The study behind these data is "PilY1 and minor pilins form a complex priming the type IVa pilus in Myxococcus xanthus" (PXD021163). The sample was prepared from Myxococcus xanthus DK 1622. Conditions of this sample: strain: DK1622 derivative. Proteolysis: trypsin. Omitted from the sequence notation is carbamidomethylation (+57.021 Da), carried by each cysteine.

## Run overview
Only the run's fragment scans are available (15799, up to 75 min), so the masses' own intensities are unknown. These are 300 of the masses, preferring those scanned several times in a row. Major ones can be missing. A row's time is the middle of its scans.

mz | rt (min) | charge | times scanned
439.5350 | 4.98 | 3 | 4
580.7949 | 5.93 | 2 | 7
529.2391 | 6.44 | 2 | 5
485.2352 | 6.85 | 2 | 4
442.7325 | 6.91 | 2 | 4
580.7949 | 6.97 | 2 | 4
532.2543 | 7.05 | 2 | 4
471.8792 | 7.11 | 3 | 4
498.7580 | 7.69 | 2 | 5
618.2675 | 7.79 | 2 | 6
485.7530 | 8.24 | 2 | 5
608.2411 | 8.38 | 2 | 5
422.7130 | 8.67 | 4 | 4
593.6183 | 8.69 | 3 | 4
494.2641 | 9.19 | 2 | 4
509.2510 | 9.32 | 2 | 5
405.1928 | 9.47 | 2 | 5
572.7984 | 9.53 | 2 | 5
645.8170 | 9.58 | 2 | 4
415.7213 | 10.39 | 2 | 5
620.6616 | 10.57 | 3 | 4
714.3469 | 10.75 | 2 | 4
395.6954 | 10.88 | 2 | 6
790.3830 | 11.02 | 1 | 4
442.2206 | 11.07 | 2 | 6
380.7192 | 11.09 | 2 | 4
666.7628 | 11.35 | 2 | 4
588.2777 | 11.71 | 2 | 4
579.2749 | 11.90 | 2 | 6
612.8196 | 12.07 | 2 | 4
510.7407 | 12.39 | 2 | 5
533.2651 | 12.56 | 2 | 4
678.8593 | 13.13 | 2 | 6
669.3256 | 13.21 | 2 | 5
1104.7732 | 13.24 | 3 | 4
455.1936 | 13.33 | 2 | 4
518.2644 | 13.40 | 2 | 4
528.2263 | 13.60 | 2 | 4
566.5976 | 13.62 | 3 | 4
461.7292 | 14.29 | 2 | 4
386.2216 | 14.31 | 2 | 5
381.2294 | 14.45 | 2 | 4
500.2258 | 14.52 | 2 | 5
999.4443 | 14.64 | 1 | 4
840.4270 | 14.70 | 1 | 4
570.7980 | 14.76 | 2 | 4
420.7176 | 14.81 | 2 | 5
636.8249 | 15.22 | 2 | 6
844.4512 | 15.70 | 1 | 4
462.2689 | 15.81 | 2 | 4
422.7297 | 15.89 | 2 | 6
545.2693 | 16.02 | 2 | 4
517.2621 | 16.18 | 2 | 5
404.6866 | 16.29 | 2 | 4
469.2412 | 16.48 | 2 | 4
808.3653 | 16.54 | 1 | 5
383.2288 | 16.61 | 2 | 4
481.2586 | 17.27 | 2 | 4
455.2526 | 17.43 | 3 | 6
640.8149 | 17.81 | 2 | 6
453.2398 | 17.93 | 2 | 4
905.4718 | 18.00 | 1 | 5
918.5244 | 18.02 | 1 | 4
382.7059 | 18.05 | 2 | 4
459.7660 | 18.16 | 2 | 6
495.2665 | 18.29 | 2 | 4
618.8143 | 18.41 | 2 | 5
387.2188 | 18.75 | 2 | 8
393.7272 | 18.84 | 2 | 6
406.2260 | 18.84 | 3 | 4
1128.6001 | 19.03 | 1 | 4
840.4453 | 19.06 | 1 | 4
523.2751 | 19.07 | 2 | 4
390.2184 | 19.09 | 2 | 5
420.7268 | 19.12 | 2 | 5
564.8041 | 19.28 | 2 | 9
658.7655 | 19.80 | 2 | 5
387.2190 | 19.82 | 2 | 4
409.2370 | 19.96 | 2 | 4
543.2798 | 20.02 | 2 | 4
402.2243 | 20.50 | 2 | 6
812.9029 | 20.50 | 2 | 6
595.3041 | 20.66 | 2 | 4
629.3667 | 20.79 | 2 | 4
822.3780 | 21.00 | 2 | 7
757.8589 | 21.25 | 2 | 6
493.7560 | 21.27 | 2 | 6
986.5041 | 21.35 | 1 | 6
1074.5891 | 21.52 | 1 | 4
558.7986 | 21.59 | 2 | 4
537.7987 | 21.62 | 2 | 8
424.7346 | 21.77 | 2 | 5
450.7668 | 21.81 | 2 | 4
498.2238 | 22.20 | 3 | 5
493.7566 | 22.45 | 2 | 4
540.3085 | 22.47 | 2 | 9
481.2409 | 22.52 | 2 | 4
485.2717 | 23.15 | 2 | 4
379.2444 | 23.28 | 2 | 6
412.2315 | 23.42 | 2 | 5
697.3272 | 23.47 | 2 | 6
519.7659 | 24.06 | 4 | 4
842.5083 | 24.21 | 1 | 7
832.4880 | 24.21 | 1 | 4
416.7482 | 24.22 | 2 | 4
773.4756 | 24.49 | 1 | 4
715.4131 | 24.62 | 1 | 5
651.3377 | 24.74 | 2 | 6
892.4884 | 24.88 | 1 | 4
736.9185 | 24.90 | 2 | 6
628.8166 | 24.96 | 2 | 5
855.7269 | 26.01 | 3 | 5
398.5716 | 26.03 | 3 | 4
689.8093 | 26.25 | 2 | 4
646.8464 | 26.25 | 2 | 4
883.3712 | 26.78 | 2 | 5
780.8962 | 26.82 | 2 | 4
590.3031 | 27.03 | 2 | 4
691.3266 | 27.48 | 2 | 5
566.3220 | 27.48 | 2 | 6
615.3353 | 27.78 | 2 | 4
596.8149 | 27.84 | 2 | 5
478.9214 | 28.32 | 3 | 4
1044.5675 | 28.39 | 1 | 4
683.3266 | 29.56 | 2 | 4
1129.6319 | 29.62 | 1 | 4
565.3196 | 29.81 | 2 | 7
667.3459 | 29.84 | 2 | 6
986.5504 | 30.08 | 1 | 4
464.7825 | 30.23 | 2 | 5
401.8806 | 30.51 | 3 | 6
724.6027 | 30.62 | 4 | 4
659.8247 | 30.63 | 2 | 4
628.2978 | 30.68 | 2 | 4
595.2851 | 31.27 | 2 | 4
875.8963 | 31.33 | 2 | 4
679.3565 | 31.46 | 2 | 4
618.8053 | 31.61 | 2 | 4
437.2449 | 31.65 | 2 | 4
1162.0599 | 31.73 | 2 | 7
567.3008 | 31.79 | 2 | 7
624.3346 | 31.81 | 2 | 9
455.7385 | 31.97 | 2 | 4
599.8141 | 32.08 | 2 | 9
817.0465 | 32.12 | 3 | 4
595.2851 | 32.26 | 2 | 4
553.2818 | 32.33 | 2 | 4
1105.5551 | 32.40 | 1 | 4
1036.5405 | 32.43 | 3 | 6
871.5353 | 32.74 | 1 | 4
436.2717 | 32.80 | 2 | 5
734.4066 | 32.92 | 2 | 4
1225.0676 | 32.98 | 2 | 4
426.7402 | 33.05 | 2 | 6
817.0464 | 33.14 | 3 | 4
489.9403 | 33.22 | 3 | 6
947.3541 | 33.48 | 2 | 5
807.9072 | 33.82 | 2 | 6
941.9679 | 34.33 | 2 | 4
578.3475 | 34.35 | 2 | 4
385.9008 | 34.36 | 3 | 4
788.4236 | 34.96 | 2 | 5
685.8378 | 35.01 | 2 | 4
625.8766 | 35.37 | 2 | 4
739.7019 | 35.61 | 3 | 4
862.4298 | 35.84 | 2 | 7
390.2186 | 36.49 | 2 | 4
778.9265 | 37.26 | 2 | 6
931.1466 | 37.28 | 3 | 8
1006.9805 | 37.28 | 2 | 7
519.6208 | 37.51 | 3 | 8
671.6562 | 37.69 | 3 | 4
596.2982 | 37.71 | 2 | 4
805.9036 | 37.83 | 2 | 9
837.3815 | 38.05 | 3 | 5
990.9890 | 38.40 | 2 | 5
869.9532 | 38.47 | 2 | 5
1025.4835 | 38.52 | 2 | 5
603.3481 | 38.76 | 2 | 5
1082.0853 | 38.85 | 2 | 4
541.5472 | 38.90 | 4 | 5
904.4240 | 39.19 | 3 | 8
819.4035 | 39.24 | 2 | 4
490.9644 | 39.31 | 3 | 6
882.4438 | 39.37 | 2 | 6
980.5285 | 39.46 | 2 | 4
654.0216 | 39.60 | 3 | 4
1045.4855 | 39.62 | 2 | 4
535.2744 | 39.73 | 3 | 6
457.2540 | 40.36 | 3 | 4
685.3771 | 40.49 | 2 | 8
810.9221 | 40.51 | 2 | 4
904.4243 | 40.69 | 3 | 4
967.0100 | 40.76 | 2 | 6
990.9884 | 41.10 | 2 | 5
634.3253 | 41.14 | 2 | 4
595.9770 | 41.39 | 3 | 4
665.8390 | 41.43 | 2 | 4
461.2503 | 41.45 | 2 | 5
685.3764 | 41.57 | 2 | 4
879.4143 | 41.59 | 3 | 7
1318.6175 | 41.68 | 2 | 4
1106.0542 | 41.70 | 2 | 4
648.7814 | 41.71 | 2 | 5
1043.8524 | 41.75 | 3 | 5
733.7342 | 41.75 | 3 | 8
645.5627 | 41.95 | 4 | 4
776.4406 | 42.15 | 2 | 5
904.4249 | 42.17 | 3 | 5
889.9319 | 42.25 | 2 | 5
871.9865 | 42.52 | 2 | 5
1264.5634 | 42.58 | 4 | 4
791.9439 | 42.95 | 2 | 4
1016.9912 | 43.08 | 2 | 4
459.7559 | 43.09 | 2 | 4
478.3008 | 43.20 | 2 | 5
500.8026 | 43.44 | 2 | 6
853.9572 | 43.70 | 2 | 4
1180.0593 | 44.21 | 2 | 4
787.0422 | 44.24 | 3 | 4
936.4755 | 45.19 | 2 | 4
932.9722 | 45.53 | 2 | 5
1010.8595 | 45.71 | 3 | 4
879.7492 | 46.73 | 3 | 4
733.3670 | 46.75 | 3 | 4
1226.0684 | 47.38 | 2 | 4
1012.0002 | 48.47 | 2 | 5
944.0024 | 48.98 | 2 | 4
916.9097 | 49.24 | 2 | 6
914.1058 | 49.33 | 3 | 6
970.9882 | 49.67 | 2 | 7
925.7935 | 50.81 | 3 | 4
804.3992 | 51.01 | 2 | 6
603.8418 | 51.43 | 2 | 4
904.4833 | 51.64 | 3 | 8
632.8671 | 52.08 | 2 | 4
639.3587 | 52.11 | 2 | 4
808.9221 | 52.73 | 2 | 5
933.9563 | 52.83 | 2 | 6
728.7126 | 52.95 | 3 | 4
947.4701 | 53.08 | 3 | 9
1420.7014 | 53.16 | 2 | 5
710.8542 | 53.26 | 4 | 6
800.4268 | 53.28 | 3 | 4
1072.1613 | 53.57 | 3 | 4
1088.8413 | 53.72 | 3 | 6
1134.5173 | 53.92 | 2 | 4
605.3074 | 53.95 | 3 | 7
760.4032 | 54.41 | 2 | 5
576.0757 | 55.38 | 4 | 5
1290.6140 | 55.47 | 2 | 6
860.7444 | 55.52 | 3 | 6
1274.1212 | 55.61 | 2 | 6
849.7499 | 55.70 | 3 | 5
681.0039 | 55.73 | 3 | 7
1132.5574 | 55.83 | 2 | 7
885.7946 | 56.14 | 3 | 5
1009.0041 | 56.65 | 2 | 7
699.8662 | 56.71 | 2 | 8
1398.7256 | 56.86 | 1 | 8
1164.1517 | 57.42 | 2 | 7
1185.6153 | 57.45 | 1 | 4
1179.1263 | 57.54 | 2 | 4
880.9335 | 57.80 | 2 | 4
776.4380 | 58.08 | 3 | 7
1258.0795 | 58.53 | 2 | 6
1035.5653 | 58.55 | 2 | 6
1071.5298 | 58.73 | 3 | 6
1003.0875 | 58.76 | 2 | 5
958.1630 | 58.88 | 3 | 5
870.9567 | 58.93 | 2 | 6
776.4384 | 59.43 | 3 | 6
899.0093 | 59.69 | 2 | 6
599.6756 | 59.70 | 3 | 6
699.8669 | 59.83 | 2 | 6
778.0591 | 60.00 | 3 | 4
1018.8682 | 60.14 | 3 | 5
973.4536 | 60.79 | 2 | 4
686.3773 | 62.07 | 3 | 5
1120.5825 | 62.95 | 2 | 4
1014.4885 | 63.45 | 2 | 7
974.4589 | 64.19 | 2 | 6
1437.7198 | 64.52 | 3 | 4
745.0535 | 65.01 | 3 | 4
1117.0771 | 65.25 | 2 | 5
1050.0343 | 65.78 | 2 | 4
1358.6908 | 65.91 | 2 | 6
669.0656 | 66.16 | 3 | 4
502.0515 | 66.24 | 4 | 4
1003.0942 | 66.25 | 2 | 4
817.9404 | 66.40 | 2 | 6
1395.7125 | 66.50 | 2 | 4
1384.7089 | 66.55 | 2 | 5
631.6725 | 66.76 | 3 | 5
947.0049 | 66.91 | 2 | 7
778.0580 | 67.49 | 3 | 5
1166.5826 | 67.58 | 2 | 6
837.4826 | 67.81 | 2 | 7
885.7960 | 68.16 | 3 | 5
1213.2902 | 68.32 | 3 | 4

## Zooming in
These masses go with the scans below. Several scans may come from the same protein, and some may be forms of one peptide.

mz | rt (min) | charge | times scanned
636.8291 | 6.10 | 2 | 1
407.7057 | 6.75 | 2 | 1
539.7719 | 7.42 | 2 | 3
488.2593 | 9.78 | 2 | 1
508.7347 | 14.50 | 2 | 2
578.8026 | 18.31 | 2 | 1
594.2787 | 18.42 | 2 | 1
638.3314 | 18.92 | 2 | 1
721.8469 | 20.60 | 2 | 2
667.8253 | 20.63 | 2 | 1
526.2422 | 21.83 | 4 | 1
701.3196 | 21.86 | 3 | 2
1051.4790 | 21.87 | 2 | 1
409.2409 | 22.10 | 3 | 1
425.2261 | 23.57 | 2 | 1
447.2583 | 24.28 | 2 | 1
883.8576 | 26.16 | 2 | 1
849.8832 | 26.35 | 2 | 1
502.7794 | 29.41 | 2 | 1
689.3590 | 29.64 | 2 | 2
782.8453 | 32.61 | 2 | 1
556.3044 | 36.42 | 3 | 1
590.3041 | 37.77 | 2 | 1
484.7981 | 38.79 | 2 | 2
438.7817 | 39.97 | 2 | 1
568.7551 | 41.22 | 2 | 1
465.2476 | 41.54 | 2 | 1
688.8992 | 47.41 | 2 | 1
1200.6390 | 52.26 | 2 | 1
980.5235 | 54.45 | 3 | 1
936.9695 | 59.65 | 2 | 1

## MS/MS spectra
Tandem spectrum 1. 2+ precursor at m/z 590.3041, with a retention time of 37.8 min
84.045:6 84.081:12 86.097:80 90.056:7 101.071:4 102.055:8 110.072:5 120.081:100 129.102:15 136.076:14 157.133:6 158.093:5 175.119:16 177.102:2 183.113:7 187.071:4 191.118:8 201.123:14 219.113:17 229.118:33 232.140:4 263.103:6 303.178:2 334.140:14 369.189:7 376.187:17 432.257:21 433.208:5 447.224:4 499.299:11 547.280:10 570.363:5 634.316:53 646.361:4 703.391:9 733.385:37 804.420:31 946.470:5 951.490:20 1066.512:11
Assignment: IDFAVSDSIGR
Reliability: 0.99
Annotated peaks:
120.081: immonium F
86.097: immonium L/I
634.316: y6+
733.385: y7+
229.118: b2+
804.420: y8+
432.257: y4+
951.490: y9+
219.113: internal-FA
376.187: b3+
175.119: y1+
334.140: internal-DFA
201.123: a2+
1066.512: y10+
547.280: y5+
191.118: internal-FA-CO
263.103: internal-DF
433.208: internal-DFAV
158.093: y1-NH3+
447.224: b4+
232.140: y2+

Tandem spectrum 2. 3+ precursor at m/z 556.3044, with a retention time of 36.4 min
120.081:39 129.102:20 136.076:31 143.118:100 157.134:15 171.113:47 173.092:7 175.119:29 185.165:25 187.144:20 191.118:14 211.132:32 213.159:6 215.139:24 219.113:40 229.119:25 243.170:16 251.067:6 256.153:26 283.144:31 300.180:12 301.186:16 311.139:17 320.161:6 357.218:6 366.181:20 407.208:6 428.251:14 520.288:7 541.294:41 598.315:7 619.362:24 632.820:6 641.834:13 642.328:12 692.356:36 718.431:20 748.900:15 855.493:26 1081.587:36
Assignment: AVITSNPEHVVLTMR
Reliability: 0.99
Annotated peaks:
143.118: a2+
171.113: b2+
541.294: y9++
1081.587: y9+
692.356: y12++
175.119: y1+
855.493: y7+
185.165: internal-VI-CO
619.362: y5+
215.139: internal-IT
366.181: internal-EHV
718.431: y6+
187.144: internal-IT-CO
748.900: y13++
428.251: y7++
641.834: y11++
520.288: y4+
598.315: y10++
407.208: y3+
213.159: internal-VI

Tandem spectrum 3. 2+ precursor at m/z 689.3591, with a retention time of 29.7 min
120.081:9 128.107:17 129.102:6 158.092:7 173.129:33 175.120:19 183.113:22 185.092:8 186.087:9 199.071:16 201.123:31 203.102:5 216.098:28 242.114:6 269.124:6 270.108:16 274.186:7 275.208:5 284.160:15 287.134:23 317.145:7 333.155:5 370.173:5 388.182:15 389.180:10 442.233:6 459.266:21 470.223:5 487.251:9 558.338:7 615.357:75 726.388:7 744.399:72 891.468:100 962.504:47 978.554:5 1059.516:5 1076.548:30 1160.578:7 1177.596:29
Assignment: VTTNAFEGVNAVR
Reliability: 0.99
Annotated peaks:
891.468: y8+
615.357: y6+
744.399: y7+
962.504: y9+
173.129: a2+
201.123: b2+
1076.548: y10+
1177.596: y11+
216.098: internal-TN
287.134: internal-TNA
183.113: b2-H2O+
459.266: y4+
175.120: y1+
388.182: internal-TTNA
284.160: b3-H2O+
487.251: b5+
120.081: immonium F
186.087: internal-NA
185.092: internal-TT-H2O
558.338: y5+
1160.578: y11-NH3+
274.186: y2+
726.388: y7-H2O+
158.092: y1-NH3+
317.145: internal-TTN
269.124: internal-TNA-H2O
470.223: b5-NH3+
203.102: internal-TT
333.155: internal-NAF
1059.516: y10-NH3+

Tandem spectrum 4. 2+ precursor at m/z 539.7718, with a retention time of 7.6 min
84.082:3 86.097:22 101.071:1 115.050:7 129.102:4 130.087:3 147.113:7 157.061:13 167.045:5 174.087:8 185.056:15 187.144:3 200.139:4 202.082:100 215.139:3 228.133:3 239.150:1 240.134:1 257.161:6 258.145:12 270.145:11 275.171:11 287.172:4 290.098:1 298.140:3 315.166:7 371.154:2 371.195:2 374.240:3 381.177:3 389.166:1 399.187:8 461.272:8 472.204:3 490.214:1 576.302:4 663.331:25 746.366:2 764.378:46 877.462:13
Assignment: SNITSDSVQK
Reliability: 0.99
Annotated peaks:
202.082: b2+
764.378: y7+
663.331: y6+
86.097: immonium L/I
185.056: b2-NH3+
877.462: y8+
258.145: y2-NH3+
275.171: y2+
461.272: y4+
399.187: b4-NH3+
174.087: a2+
315.166: b3+
147.113: y1+
257.161: y2-H2O+
576.302: y5+
200.139: internal-NI-CO
129.102: y1-H2O+
287.172: a3+
298.140: b3-NH3+
84.082: immonium K-NH3
215.139: internal-IT
228.133: internal-NI
187.144: internal-IT-CO
374.240: y3+
130.087: y1-NH3+
746.366: y7-H2O+
389.166: internal-SDSV
290.098: internal-SDS
101.071: immonium Q

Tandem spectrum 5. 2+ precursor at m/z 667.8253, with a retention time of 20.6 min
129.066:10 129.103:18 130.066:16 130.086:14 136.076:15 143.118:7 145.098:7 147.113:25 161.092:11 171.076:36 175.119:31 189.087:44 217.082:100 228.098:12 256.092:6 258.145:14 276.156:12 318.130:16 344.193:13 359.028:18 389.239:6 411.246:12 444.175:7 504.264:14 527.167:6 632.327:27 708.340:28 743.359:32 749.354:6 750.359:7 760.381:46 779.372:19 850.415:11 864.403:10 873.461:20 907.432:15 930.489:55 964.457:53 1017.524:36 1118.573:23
Assignment: TDTSGIQQDLEK
Reliability: 0.99
Annotated peaks:
217.082: b2+
930.489: y8+
760.381: y6+
189.087: a2+
1017.524: y9+
743.359: y6-NH3+
632.327: y5+
147.113: y1+
1118.573: y10+
873.461: y7+
129.103: y1-H2O+
318.130: b3+
504.264: y4+
258.145: y2-H2O+
130.086: y1-NH3+
276.156: y2+
444.175: b5-H2O+
389.239: y3+

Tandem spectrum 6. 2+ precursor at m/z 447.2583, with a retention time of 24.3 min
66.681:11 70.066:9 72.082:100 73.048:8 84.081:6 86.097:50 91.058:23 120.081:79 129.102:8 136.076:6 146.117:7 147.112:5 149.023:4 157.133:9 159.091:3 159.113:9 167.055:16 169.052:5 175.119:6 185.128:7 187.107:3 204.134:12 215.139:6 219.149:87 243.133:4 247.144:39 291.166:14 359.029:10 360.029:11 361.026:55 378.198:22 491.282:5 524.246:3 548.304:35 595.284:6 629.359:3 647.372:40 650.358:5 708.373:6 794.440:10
Assignment: VFVGISSGK
Reliability: 0.99
Annotated peaks:
72.082: immonium V
219.149: a2+
120.081: immonium F
86.097: immonium L/I
647.372: y7+
247.144: b2+
548.304: y6+
378.198: y4+
291.166: y3+
204.134: y2+
794.440: y8+
129.102: y1-H2O+
84.081: immonium K-NH3
491.282: y5+
147.112: y1+
629.359: y7-H2O+
187.107: y2-NH3+

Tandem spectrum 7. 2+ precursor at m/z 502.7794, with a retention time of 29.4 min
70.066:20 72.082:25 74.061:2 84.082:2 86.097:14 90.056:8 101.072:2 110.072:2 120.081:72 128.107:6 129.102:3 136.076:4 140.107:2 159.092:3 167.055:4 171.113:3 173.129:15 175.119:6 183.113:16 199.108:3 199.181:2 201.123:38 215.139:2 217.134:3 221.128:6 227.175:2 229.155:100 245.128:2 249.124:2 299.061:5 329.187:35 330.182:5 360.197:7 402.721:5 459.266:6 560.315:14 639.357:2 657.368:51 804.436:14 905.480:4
Assignment: VTFPTVNAR
Reliability: 0.99
Annotated peaks:
120.081: immonium F
657.368: y6+
201.123: b2+
329.187: y6++
72.082: immonium V
70.066: immonium P
183.113: b2-H2O+
173.129: a2+
560.315: y5+
804.436: y7+
360.197: y3+
459.266: y4+
175.119: y1+
221.128: internal-TF-CO
330.182: b3-H2O+
402.721: y7++
905.480: y8+
217.134: internal-FP-CO
171.113: internal-PT-CO
199.108: internal-PT
245.128: internal-FP
74.061: immonium T
639.357: y6-H2O+
249.124: internal-TF

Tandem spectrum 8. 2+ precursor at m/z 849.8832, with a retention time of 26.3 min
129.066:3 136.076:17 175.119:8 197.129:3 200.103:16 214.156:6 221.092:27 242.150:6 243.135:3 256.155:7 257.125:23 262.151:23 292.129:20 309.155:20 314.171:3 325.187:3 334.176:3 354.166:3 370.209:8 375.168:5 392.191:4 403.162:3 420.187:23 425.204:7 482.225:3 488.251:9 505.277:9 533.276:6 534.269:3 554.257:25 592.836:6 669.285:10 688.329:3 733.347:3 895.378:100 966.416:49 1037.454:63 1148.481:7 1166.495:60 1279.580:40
Assignment: YGAQLEAAPEDYESR
Reliability: 0.99
Annotated peaks:
895.378: y7+
1037.454: y9+
1166.495: y10+
966.416: y8+
1279.580: y11+
221.092: b2+
554.257: y4+
262.151: y2+
257.125: internal-GAQ
420.187: b4+
292.129: b3+
136.076: immonium Y
200.103: internal-AQ
669.285: y5+
505.277: a5+
370.209: internal-GAQL
175.119: y1+
1148.481: y10-H2O+
533.276: b5+
242.150: internal-QL
214.156: internal-QL-CO
392.191: a4+
314.171: internal-LEA
733.347: b7+
129.066: internal-GA
243.135: internal-LE
403.162: b4-NH3+

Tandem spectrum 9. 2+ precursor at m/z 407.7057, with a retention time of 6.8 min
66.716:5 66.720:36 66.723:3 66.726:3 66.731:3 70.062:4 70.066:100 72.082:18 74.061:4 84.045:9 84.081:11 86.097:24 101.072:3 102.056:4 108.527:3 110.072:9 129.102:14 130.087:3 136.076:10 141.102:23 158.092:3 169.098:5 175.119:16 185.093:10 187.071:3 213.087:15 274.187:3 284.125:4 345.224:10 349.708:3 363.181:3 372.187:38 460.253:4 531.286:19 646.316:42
Assignment: APDADAVR
Reliability: 0.99
Annotated peaks:
70.066: immonium P
646.316: y6+
372.187: y7++
141.102: a2+
531.286: y5+
72.082: immonium V
175.119: y1+
213.087: internal-PD
345.224: y3+
185.093: internal-PD-CO
169.098: b2+
460.253: y4+
284.125: b3+
274.187: y2+
363.181: y7-H2O++
187.071: internal-DA
158.092: y1-NH3+

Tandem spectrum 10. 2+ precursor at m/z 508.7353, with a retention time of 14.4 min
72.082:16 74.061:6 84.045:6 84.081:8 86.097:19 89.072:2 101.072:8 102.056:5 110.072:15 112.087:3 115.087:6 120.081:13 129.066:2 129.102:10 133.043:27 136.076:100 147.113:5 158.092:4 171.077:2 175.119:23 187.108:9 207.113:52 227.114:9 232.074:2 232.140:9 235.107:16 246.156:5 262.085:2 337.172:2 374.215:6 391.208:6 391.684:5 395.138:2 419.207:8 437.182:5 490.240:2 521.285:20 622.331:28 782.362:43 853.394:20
Assignment: YACTFQAR
Reliability: 0.99
Annotated peaks:
136.076: immonium Y
207.113: a2+
782.362: y6+
622.331: y5+
133.043: immonium C(cam)
175.119: y1+
853.394: y7+
521.285: y4+
235.107: b2+
120.081: immonium F
101.072: immonium Q
74.061: immonium T
84.045: immonium Q-NH3
374.215: y3+
391.684: y6++
246.156: y2+
158.092: y1-NH3+
112.087: immonium R-NH3
395.138: b3+
262.085: internal-CT
232.074: internal-AC

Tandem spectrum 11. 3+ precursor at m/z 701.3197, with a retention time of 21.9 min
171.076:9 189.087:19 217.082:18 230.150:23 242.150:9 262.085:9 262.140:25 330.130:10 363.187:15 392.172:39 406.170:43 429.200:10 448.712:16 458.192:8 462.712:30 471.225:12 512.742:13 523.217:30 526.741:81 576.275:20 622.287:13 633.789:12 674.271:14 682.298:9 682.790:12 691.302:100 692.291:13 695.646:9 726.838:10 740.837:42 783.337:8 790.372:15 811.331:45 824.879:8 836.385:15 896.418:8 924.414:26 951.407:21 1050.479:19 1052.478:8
Assignment: SEADRDHLQVDDVVCTKD
Reliability: 0.99
Annotated peaks:
691.302: b12++
526.741: b9++
811.331: b7+
406.170: b7++
740.837: b13++
462.712: b8++
523.217: y4+
924.414: b8+
262.140: y2+
230.150: internal-TK
951.407: y8+
576.275: b10++
189.087: a2+
1050.479: y9+
217.082: b2+
363.187: y3+
836.385: y7+
790.372: b14++
674.271: b6+
622.287: y5+
682.790: b12-NH3++
633.789: b11++
429.200: internal-VDDV
330.130: internal-VDD
242.150: internal-LQ
682.298: b12-H2O++
262.085: internal-CT
695.646: p-NH3+++
1052.478: b9+
783.337: a7+
896.418: a8+
458.192: internal-QVDD

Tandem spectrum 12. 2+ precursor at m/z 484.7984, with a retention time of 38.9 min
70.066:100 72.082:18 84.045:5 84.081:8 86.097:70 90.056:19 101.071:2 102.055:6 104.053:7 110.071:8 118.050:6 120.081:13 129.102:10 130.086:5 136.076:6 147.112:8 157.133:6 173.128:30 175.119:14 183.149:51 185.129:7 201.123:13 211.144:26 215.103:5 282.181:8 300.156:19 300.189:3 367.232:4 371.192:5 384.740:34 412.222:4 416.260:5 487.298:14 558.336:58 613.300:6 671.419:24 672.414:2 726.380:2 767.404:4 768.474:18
Assignment: LSPLAALQR
Reliability: 0.99
Annotated peaks:
70.066: immonium P
86.097: immonium L/I
558.336: y5+
183.149: internal-PL-CO
384.740: y7++
173.128: a2+
211.144: internal-PL
671.419: y6+
768.474: y7+
175.119: y1+
487.298: y4+
201.123: b2+
282.181: internal-PLA
185.129: internal-LA
157.133: internal-LA-CO
84.045: immonium Q-NH3
416.260: y3+
101.071: immonium Q

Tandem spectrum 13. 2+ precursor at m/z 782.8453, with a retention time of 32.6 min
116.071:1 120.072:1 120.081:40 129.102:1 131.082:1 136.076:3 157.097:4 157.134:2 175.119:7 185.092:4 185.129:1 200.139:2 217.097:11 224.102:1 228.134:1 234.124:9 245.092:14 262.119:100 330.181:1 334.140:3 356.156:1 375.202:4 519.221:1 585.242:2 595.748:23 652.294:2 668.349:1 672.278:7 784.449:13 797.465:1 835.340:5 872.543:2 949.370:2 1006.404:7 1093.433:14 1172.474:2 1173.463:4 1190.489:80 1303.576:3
Assignment: FNIPSGNYSCSYR
Reliability: 0.99
Annotated peaks:
262.119: b2+
1190.489: y10+
120.081: immonium F
595.748: y10++
245.092: b2-NH3+
1093.433: y9+
234.124: a2+
672.278: y5+
175.119: y1+
1006.404: y8+
835.340: y6+
185.092: internal-PS
157.097: internal-PS-CO
375.202: b3+
1173.463: y10-NH3+
136.076: immonium Y
1303.576: y11+
1172.474: y10-H2O+
200.139: internal-NI-CO
652.294: y11++
585.242: y4+
519.221: internal-PSGNY
228.134: internal-NI
356.156: internal-PSGN

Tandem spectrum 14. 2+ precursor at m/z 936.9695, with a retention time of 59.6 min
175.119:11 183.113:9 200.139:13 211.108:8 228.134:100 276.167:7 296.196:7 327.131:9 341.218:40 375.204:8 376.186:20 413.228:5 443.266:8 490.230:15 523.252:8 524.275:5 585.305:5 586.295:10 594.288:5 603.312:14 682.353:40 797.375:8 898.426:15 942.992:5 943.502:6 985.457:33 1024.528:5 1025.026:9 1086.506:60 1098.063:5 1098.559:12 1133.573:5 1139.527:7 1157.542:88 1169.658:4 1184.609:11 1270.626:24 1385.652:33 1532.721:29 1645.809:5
Assignment: INLFDIATSTDGTTFTR
Reliability: 0.99
Annotated peaks:
228.134: b2+
1157.542: y11+
1086.506: y10+
341.218: b3+
682.353: y6+
985.457: y9+
1385.652: y13+
1532.721: y14+
1270.626: y12+
376.186: internal-LFD
898.426: y8+
490.230: internal-NLFD
603.312: b5+
200.139: a2+
175.119: y1+
211.108: b2-NH3+
375.204: internal-NLF
797.375: y7+
1139.527: y11-H2O+
276.167: y2+
585.305: b5-H2O+
1645.809: y15+

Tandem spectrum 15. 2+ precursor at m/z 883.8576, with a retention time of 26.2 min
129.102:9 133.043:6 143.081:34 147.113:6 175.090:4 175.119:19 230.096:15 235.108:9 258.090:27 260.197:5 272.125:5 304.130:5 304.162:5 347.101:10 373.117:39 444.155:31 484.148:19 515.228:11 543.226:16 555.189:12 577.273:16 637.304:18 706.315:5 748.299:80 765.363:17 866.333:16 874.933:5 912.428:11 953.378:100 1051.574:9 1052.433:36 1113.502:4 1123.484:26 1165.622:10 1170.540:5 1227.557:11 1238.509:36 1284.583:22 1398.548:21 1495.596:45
Assignment: AAEPCDAVSCESWER
Reliability: 0.99
Annotated peaks:
953.378: y7+
748.299: y12++
1495.596: y12+
373.117: internal-PCD
1238.509: y10+
143.081: b2+
444.155: internal-PCDA
258.090: internal-PC
1123.484: y9+
1398.548: y11+
175.119: y1+
543.226: internal-PCDAV
577.273: y4+
230.096: internal-PC-CO
347.101: internal-CDA
133.043: immonium C(cam)
706.315: y5+
272.125: b3+
304.162: y2+
Another precursor seems to contribute: FSSCGGGGGSFGAGGGFGSR/2 at m/z 883.37, with b2+ 235.108, y7+ 637.304, y9+ 765.363, y10+ 912.428, y13+ 1113.502, y15+ 1227.557

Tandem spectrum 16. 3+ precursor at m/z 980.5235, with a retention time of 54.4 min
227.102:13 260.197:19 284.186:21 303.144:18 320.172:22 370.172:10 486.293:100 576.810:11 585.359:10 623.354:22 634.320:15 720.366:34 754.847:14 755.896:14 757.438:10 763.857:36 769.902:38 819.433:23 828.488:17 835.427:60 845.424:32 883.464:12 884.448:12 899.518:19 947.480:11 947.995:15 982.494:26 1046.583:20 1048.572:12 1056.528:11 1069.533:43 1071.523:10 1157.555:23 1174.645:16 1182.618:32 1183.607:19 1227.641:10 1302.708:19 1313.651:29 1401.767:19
Assignment: YRPGEGGKPPIDTAVVQQFAATAVPELK
Reliability: 0.99
Annotated peaks:
486.293: y4+
769.902: b15++
720.366: b14++
845.424: b8+
819.433: b16++
320.172: b2+
1046.583: y10+
260.197: y2+
1401.767: y13+
899.518: y9+
1302.708: y12+
303.144: b2-NH3+
828.488: y8+
1174.645: y11+
634.320: b12++
227.102: internal-PE
883.464: b17++
576.810: b11++
947.480: b18++
1056.528: b20++
757.438: y7+
1227.641: b24++
585.359: y5+

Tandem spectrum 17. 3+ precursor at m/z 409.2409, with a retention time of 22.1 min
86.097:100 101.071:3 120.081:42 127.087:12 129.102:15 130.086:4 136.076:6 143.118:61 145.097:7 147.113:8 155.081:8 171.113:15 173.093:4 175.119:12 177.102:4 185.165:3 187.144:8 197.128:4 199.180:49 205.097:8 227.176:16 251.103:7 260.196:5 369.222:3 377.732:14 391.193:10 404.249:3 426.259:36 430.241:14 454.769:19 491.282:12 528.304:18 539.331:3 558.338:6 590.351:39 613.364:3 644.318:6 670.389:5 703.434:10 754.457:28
Assignment: AVFGPPVKPASR
Reliability: 0.99
Annotated peaks:
143.118: a2+
120.081: immonium F
426.259: y8++
754.457: y7+
454.769: y9++
528.304: y10++
171.113: b2+
377.732: y7++
430.241: y4+
175.119: y1+
127.087: internal-GP-CO
205.097: internal-FG
155.081: internal-GP
558.338: y5+
177.102: internal-FG-CO
197.128: internal-PV
369.222: y7-NH3++

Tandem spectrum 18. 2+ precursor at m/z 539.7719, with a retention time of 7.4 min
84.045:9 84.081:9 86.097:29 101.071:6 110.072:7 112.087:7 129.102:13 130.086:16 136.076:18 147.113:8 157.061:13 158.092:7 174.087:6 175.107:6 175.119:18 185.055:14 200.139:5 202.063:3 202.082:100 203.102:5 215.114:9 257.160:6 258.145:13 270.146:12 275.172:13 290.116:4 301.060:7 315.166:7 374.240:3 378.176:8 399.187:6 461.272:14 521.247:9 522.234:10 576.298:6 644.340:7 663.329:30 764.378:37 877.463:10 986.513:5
The same precursor as scan 4 and at about the same time. The peaks in common include that scan's y1+, y2+, y3+, y4+, y5+, y6+, y7+ and y8+.
Assignment: SNITSDSVQK
Reliability: 0.99
Annotated peaks:
202.082: b2+
764.378: y7+
663.329: y6+
86.097: immonium L/I
130.086: y1-NH3+
185.055: b2-NH3+
461.272: y4+
275.172: y2+
258.145: y2-NH3+
129.102: y1-H2O+
877.463: y8+
84.045: immonium Q-NH3
84.081: immonium K-NH3
147.113: y1+
315.166: b3+
399.187: b4-NH3+
257.160: y2-H2O+
174.087: a2+
576.298: y5+
101.071: immonium Q
374.240: y3+

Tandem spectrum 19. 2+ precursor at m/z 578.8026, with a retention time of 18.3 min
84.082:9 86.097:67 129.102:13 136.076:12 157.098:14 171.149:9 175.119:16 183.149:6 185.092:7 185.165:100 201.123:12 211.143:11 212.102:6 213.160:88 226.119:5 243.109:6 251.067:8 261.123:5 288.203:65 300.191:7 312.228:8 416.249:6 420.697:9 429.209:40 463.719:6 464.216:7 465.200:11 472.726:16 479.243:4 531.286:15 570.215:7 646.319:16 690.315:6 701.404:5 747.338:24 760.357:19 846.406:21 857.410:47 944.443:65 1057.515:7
Assignment: VLSPNDQDLR
Reliability: 0.99
Annotated peaks:
185.165: a2+
213.160: b2+
86.097: immonium L/I
944.443: y8+
288.203: y2+
857.410: y7+
429.209: y7++
760.357: y6+
175.119: y1+
646.319: y5+
472.726: y8++
531.286: y4+
157.098: internal-SP-CO
201.123: internal-LS
420.697: y7-NH3++
300.191: b3+
570.215: internal-PNDQD
464.216: y8-NH3++
185.092: internal-SP
212.102: internal-PN
463.719: y8-H2O++

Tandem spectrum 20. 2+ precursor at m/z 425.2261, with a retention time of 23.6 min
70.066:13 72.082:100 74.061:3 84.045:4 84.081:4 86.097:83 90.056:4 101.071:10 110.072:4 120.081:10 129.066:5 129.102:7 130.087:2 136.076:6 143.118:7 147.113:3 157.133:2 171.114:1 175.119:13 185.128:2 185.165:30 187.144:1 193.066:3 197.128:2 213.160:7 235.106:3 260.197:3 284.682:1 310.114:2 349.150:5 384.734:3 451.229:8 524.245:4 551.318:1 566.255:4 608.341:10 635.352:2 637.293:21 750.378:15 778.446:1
Assignment: VLADFER
Reliability: 0.99
Annotated peaks:
72.082: immonium V
86.097: immonium L/I
185.165: a2+
637.293: y5+
750.378: y6+
175.119: y1+
120.081: immonium F
451.229: y3+
213.160: b2+
566.255: y4+
84.045: immonium E-H2O
157.133: internal-LA-CO
185.128: internal-LA

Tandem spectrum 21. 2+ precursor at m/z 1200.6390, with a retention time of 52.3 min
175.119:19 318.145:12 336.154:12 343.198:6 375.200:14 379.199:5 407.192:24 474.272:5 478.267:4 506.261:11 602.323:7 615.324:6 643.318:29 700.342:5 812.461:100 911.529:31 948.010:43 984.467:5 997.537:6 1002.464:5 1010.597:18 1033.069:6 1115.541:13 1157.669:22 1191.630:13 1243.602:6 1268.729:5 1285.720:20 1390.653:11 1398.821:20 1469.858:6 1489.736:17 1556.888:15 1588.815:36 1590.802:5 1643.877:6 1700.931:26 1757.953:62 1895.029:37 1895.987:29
Assignment: YTAAVHGGSSALQFVVPIQVAER
Reliability: 0.99
Annotated peaks:
812.461: y7+
1757.953: y17+
948.010: y18++
1895.029: y18+
1588.815: b16+
911.529: y8+
643.318: b6+
1700.931: y16+
407.192: b4+
1157.669: y10+
1398.821: y12+
1285.720: y11+
175.119: y1+
1010.597: y9+
1489.736: b15+
1556.888: y14+
375.200: y3+
1191.630: p-H2O++
1115.541: b12+
318.145: b3-H2O+
336.154: b3+
1390.653: b14+
506.261: b5+
602.323: y5+
1469.858: y13+
343.198: internal-TAAV
1243.602: b13+
1033.069: y20++
615.324: a6+
997.537: y19++
700.342: b7+
379.199: a4+
474.272: y4+
984.467: b11-H2O+
1002.464: b11+
478.267: a5+

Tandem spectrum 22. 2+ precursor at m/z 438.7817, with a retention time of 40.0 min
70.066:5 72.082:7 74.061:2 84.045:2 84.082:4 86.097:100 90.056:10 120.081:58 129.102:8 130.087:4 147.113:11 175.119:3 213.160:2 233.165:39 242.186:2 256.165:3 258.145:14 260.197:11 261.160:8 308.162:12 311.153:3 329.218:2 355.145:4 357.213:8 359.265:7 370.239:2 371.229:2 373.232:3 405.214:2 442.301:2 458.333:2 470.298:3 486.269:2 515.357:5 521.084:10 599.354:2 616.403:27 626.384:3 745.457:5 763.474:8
Assignment: LFTGVVLK
Reliability: 0.99
Annotated peaks:
86.097: immonium L/I
120.081: immonium F
233.165: a2+
616.403: y6+
258.145: internal-TGV
147.113: y1+
260.197: y2+
129.102: y1-H2O+
357.213: internal-TGVV
763.474: y7+
261.160: b2+
72.082: immonium V
359.265: y3+
515.357: y5+
745.457: y7-H2O+
130.087: y1-NH3+
84.082: immonium K-NH3
256.165: internal-GVV
373.232: y7-H2O++
405.214: internal-FTGV
599.354: b6-H2O+
74.061: immonium T
213.160: internal-VL
242.186: y2-H2O+
458.333: y4+

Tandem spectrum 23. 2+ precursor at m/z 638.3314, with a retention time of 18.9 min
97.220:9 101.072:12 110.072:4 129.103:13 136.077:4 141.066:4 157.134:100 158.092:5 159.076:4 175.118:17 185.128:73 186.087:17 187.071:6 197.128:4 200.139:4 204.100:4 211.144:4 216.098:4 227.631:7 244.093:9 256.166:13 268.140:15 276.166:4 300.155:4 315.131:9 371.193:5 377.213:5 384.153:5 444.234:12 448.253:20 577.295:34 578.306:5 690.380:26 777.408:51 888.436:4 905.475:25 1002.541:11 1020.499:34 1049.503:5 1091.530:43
Assignment: ALADQSIEATTR
Reliability: 0.99
Annotated peaks:
157.134: a2+
185.128: b2+
777.408: y7+
1091.530: y10+
577.295: y5+
1020.499: y9+
690.380: y6+
905.475: y8+
448.253: y4+
175.118: y1+
256.166: b3+
101.072: immonium Q
444.234: y8-H2O++
244.093: internal-DQ
315.131: internal-ADQ
187.071: internal-AD
371.193: b4+
377.213: y3+
158.092: y1-NH3+
888.436: y8-NH3+
300.155: internal-LAD
276.166: y2+
159.076: internal-AD-CO
216.098: internal-QS

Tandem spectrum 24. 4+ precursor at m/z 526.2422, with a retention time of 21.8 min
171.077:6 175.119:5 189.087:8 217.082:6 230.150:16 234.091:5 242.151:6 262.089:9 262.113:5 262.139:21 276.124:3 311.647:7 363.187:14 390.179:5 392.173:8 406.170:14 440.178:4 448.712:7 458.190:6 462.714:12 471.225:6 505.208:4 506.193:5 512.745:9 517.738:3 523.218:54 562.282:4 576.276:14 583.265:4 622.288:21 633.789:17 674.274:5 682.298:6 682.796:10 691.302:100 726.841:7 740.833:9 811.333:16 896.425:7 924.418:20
The same neutral mass as scan 11, at another charge and at about the same time. The peaks in common include scan 11's b10++, b11++, b12++, b13++, y2+, y3+, y4+ and y5+.
Assignment: SEADRDHLQVDDVVCTKD
Reliability: 0.99
Annotated peaks:
691.302: b12++
523.218: y4+
262.139: y2+
622.288: y5+
924.418: b8+
633.789: b11++
811.333: b7+
230.150: internal-TK
363.187: y3+
576.276: b10++
406.170: b7++
462.714: b8++
682.796: b12-NH3++
740.833: b13++
189.087: a2+
896.425: a8+
311.647: y5++
242.151: internal-LQ
458.190: internal-QVDD
682.298: b12-H2O++
217.082: b2+
262.113: y4++
674.274: b6+
390.179: internal-CTK
506.193: y4-NH3+
505.208: y4-H2O+
517.738: b9-H2O++

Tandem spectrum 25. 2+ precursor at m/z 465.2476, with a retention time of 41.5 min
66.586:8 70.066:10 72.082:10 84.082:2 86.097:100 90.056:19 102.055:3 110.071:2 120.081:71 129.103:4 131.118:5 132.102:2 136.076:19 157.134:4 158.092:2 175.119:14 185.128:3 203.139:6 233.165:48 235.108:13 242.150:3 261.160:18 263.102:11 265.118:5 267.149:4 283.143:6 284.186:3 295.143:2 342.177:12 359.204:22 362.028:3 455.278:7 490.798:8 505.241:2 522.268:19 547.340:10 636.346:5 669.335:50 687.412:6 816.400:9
Assignment: LFFYPSR
Reliability: 0.99
Annotated peaks:
86.097: immonium L/I
120.081: immonium F
669.335: y5+
233.165: a2+
359.204: y3+
522.268: y4+
136.076: immonium Y
261.160: b2+
175.119: y1+
342.177: y3-NH3+
70.066: immonium P
816.400: y6+
267.149: internal-FF-CO
158.092: y1-NH3+
295.143: internal-FF
505.241: y4-NH3+

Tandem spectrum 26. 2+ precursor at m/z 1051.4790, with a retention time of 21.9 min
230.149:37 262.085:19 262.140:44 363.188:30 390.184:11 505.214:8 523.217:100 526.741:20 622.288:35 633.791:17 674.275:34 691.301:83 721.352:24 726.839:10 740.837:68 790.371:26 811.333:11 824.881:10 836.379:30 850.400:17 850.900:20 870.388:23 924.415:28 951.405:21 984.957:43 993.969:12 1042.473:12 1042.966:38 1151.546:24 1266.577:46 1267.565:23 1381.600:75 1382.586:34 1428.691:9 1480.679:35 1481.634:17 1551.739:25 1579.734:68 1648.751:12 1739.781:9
Same neutral mass as scan 24, at another charge and at about the same time. The peaks in common include scan 24's b8+, b11++, b12++, b13++, y2+, y3+, y4+ and y5+.
Assignment: SEADRDHLQVDDVVCTKD
Reliability: 0.99
Annotated peaks:
523.217: y4+
691.301: b12++
1381.600: b12+
1579.734: b14+
740.837: b13++
1266.577: b11+
262.140: y2+
984.957: b17++
1042.966: p-NH3++
230.149: internal-TK
622.288: y5+
1480.679: b13+
674.275: b6+
363.188: y3+
836.379: y7+
924.415: b8+
790.371: b14++
1551.739: a14+
1151.546: b10+
721.352: y6+
870.388: b15++
951.405: y8+
850.900: y14++ iso1
526.741: b9++
262.085: internal-CT
850.400: y14++
633.791: b11++
1042.473: p-H2O++
811.333: b7+
390.184: internal-CTK
1428.691: y12+
1739.781: b15+
505.214: y4-H2O+

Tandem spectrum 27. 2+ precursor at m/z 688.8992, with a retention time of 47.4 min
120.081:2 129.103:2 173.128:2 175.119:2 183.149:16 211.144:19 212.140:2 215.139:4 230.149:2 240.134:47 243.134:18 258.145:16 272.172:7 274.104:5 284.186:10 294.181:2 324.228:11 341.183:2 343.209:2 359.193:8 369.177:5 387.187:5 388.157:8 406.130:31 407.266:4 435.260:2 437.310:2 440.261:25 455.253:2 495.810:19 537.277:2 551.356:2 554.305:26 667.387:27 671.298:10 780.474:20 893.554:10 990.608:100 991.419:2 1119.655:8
Assignment: GSLEPLLLNPAPR
Reliability: 0.99
Annotated peaks:
990.608: y9+
240.134: b3-H2O+
667.387: y6+
554.305: y5+
440.261: y4+
780.474: y7+
495.810: y9++
211.144: internal-PL
243.134: internal-LE
258.145: b3+
183.149: internal-PL-CO
324.228: internal-PLL
893.554: y8+
359.193: a4+
1119.655: y10+
272.172: y2+
387.187: b4+
369.177: b4-H2O+
215.139: internal-LE-CO
437.310: internal-PLLL
230.149: a3+
175.119: y1+
537.277: y5-NH3+
551.356: internal-PLLLN
343.209: y3+

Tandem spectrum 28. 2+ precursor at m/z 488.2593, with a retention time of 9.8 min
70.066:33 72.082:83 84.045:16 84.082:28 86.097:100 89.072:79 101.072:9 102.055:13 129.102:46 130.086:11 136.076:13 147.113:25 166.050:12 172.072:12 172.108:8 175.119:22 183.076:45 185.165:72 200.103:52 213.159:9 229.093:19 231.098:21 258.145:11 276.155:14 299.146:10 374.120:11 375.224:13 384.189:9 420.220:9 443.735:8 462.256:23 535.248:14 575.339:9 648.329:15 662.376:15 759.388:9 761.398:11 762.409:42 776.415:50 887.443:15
Assignment: AQNSLSVEK
Reliability: 0.99
Annotated peaks:
86.097: immonium L/I
72.082: immonium V
200.103: b2+
776.415: y7+
129.102: y1-H2O+
183.076: b2-NH3+
84.082: immonium K-NH3
147.113: y1+
462.256: y4+
84.045: immonium E-H2O
662.376: y6+
887.443: y8-NH3+
276.155: y2+
375.224: y3+
102.055: immonium E
130.086: y1-NH3+
258.145: y2-H2O+
575.339: y5+
759.388: y7-NH3+
101.072: immonium Q
172.108: a2+
443.735: y8-H2O++

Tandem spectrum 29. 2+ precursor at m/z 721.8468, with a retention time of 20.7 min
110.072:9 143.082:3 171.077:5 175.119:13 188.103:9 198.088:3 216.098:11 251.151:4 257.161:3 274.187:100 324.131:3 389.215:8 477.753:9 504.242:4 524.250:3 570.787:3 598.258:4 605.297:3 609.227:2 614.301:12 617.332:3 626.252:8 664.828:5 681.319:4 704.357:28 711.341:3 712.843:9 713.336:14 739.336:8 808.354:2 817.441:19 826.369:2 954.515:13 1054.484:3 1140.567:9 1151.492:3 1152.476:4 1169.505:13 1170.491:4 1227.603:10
Assignment: NTSGEHLSIDDVR
Reliability: 0.99
Annotated peaks:
274.187: y2+
704.357: y6+
817.441: y7+
713.336: p-NH3++
175.119: y1+
1169.505: b11+
614.301: y11++
216.098: b2+
1227.603: y11+
477.753: y8++
188.103: a2+
110.072: immonium H
1140.567: y10+
712.843: p-H2O++
626.252: b6+
739.336: b7+
389.215: y3+
664.828: y12++
1152.476: b11-NH3+
598.258: a6+
251.151: internal-HL
504.242: y4+
617.332: y5+
711.341: a7+
1054.484: b10+
1151.492: b11-H2O+
198.088: b2-H2O+
605.297: y11-H2O++
324.131: internal-GEH
570.787: y10++
257.161: y2-NH3+
826.369: b8+
609.227: b6-NH3+
808.354: b8-H2O+

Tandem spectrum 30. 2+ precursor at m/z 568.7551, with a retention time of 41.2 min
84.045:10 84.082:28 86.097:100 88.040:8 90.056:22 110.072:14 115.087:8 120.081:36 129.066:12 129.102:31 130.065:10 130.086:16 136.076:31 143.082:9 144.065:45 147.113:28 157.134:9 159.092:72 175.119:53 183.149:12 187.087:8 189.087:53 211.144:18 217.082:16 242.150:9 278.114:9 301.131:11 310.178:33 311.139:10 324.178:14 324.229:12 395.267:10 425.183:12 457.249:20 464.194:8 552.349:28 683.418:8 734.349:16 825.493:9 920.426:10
Assignment: DTWNYFYK
Reliability: 0.99
Annotated peaks:
159.092: immonium W
189.087: a2+
120.081: immonium F
310.178: y2+
129.102: y1-H2O+
136.076: immonium Y
84.082: immonium K-NH3
147.113: y1+
457.249: y3+
217.082: b2+
734.349: y5+
130.086: y1-NH3+
425.183: internal-NYF
920.426: y6+
88.040: a1+
464.194: internal-WNY

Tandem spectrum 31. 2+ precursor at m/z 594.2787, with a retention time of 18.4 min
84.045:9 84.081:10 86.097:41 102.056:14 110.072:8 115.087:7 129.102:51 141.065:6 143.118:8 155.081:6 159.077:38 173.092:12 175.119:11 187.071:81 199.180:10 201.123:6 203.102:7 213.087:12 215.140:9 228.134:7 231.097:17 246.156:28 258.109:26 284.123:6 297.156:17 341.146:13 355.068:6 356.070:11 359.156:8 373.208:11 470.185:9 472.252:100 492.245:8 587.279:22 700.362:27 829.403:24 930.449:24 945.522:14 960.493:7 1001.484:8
Assignment: DAATEIDPEAR
Reliability: 0.99
Annotated peaks:
472.252: y4+
187.071: b2+
86.097: immonium L/I
159.077: a2+
246.156: y2+
700.362: y6+
258.109: b3+
930.449: y8+
829.403: y7+
587.279: y5+
231.097: internal-TE
102.056: immonium E
341.146: b4-H2O+
173.092: internal-AT
213.087: internal-DP
175.119: y1+
84.045: immonium E-H2O
470.185: b5-H2O+
1001.484: y9+
359.156: b4+
492.245: y9-H2O++
203.102: internal-TE-CO
155.081: internal-AT-H2O

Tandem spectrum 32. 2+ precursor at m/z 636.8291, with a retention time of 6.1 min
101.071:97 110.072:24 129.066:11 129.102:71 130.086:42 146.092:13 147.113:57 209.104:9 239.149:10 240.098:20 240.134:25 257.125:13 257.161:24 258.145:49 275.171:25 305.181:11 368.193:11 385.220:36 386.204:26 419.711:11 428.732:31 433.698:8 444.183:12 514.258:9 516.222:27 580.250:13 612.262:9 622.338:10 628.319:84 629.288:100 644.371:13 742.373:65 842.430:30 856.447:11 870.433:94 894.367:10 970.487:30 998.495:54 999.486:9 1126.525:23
Assignment: DGYYISLSVQK
Reliability: 0.30
Other candidates: none of these (0.70)
Annotated peaks:
101.071: immonium Q
628.319: p-NH3++
129.102: y1-H2O+
147.113: y1+
998.495: b9+
258.145: y2-NH3+
130.086: y1-NH3+
970.487: a9+
275.171: y2+
257.161: y2-H2O+
1126.525: b10+
644.371: y6-NH3+
612.262: b5+

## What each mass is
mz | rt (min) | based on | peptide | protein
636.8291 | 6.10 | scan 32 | DGYYISLSVQK (only a guess) | a variant or close relative of Outer membrane protein, OMP85 family (Q1CYD6), if the peptide is right
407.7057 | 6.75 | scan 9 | APDADAVR | DUF2914 domain-containing protein (Q1DEF2)
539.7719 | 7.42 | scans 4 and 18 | SNITSDSVQK | Invertase recombinase-like protein (Q1CYX4)
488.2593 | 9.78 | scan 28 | AQNSLSVEK | Outer membrane protein, OMP85 family (Q1CYD6)
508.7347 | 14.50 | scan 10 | YACTFQAR | Invertase recombinase-like protein (Q1CYX4)
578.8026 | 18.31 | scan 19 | VLSPNDQDLR | Lipoprotein (Q1DCX1)
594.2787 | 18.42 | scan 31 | DAATEIDPEAR | FAD/NAD(P)-binding domain-containing protein (Q1DFV9)
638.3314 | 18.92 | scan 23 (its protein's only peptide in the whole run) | ALADQSIEATTR | Methyl-accepting chemotaxis protein (Q1CZL1) (rests on one peptide)
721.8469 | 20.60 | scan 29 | NTSGEHLSIDDVR | Invertase recombinase-like protein (Q1CYX4)
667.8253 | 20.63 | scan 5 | TDTSGIQQDLEK | Branched-chain amino acid ABC transporter, ATP-binding protein (Q1CXU5)
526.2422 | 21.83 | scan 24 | SEADRDHLQVDDVVCTKD | Invertase recombinase-like protein (Q1CYX4)
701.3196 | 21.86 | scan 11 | SEADRDHLQVDDVVCTKD | Invertase recombinase-like protein (Q1CYX4)
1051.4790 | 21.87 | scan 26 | SEADRDHLQVDDVVCTKD | Invertase recombinase-like protein (Q1CYX4)
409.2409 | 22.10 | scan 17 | AVFGPPVKPASR | Glycerol-3-phosphate acyltransferase (Q1D786)
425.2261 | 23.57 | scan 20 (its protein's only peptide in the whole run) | VLADFER | Sigma-54 dependent transcriptional regulator, Fis family (Q1D2R7) (rests on one peptide)
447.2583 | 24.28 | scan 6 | VFVGISSGK | F5/8 type C domain protein (Q1DEW2)
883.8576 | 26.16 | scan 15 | AAEPCDAVSCESWER | Invertase recombinase-like protein (Q1CYX4)
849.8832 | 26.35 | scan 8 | YGAQLEAAPEDYESR | Sodium ABC transporter, permease protein (Q1CXD0)
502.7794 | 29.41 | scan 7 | VTFPTVNAR | F5/8 type C domain protein (Q1DEW2)
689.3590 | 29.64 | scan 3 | VTTNAFEGVNAVR | Invertase recombinase-like protein (Q1CYX4)
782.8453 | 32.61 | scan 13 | FNIPSGNYSCSYR | Invertase recombinase-like protein (Q1CYX4)
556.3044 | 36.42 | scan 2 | AVITSNPEHVVLTMR | Metal dependent amidohydrolase (Q1DDX6)
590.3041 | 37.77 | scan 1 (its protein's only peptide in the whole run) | IDFAVSDSIGR | thrS (rests on one peptide)
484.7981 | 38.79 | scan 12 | LSPLAALQR | Outer membrane protein, OMP85 family (Q1CYD6)
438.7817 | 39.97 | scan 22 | LFTGVVLK | Metal dependent amidohydrolase (Q1DDX6)
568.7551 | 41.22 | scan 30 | DTWNYFYK | DUF2914 domain-containing protein (Q1DEF2)
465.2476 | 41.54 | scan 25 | LFFYPSR | Invertase recombinase-like protein (Q1CYX4)
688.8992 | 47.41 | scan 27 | GSLEPLLLNPAPR | Sodium ABC transporter, permease protein (Q1CXD0)
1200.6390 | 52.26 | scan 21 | YTAAVHGGSSALQFVVPIQVAER | Invertase recombinase-like protein (Q1CYX4)
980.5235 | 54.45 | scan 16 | YRPGEGGKPPIDTAVVQQFAATAVPELK | Type III secretion apparatus lipoprotein, YscJ/HrcJ family (Q1D9L4)
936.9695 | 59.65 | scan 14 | INLFDIATSTDGTTFTR | F5/8 type C domain protein (Q1DEW2)

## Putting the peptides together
- Scans 2 and 22: 2 peptides of Metal dependent amidohydrolase (MXAN_0886, Q1DDX6). These scans cover residues 185-192 and 531-545 of its 1550 residues.
- Scans 3, 4, 10, 11, 13, 15, 18, 21, 24, 25, 26 and 29: 9 peptides of Invertase recombinase-like protein (MXAN_6270, Q1CYX4). These scans cover residues 243-265, 288-295, 348-360, 364-378, 549-571, 577-589 and 636-660 of its 660 residues.
- Scans 6, 7 and 14: 3 peptides of F5/8 type C domain protein (MXAN_0542, Q1DEW2). These scans cover residues 99-124 and 131-139 of its 450 residues.
- Scans 8 and 27: 2 peptides of Sodium ABC transporter, permease protein (MXAN_6826, Q1CXD0). These scans cover residues 74-88 and 211-223 of its 390 residues.
- Scans 9 and 30: 2 peptides of DUF2914 domain-containing protein (MXAN_0703, Q1DEF2). These scans cover residues 34-49 of its 166 residues.
- Scans 12 and 28: 2 peptides of Outer membrane protein, OMP85 family (MXAN_6464, Q1CYD6). These scans cover residues 376-384 and 552-560 of its 715 residues. Scan 32 may belong here too.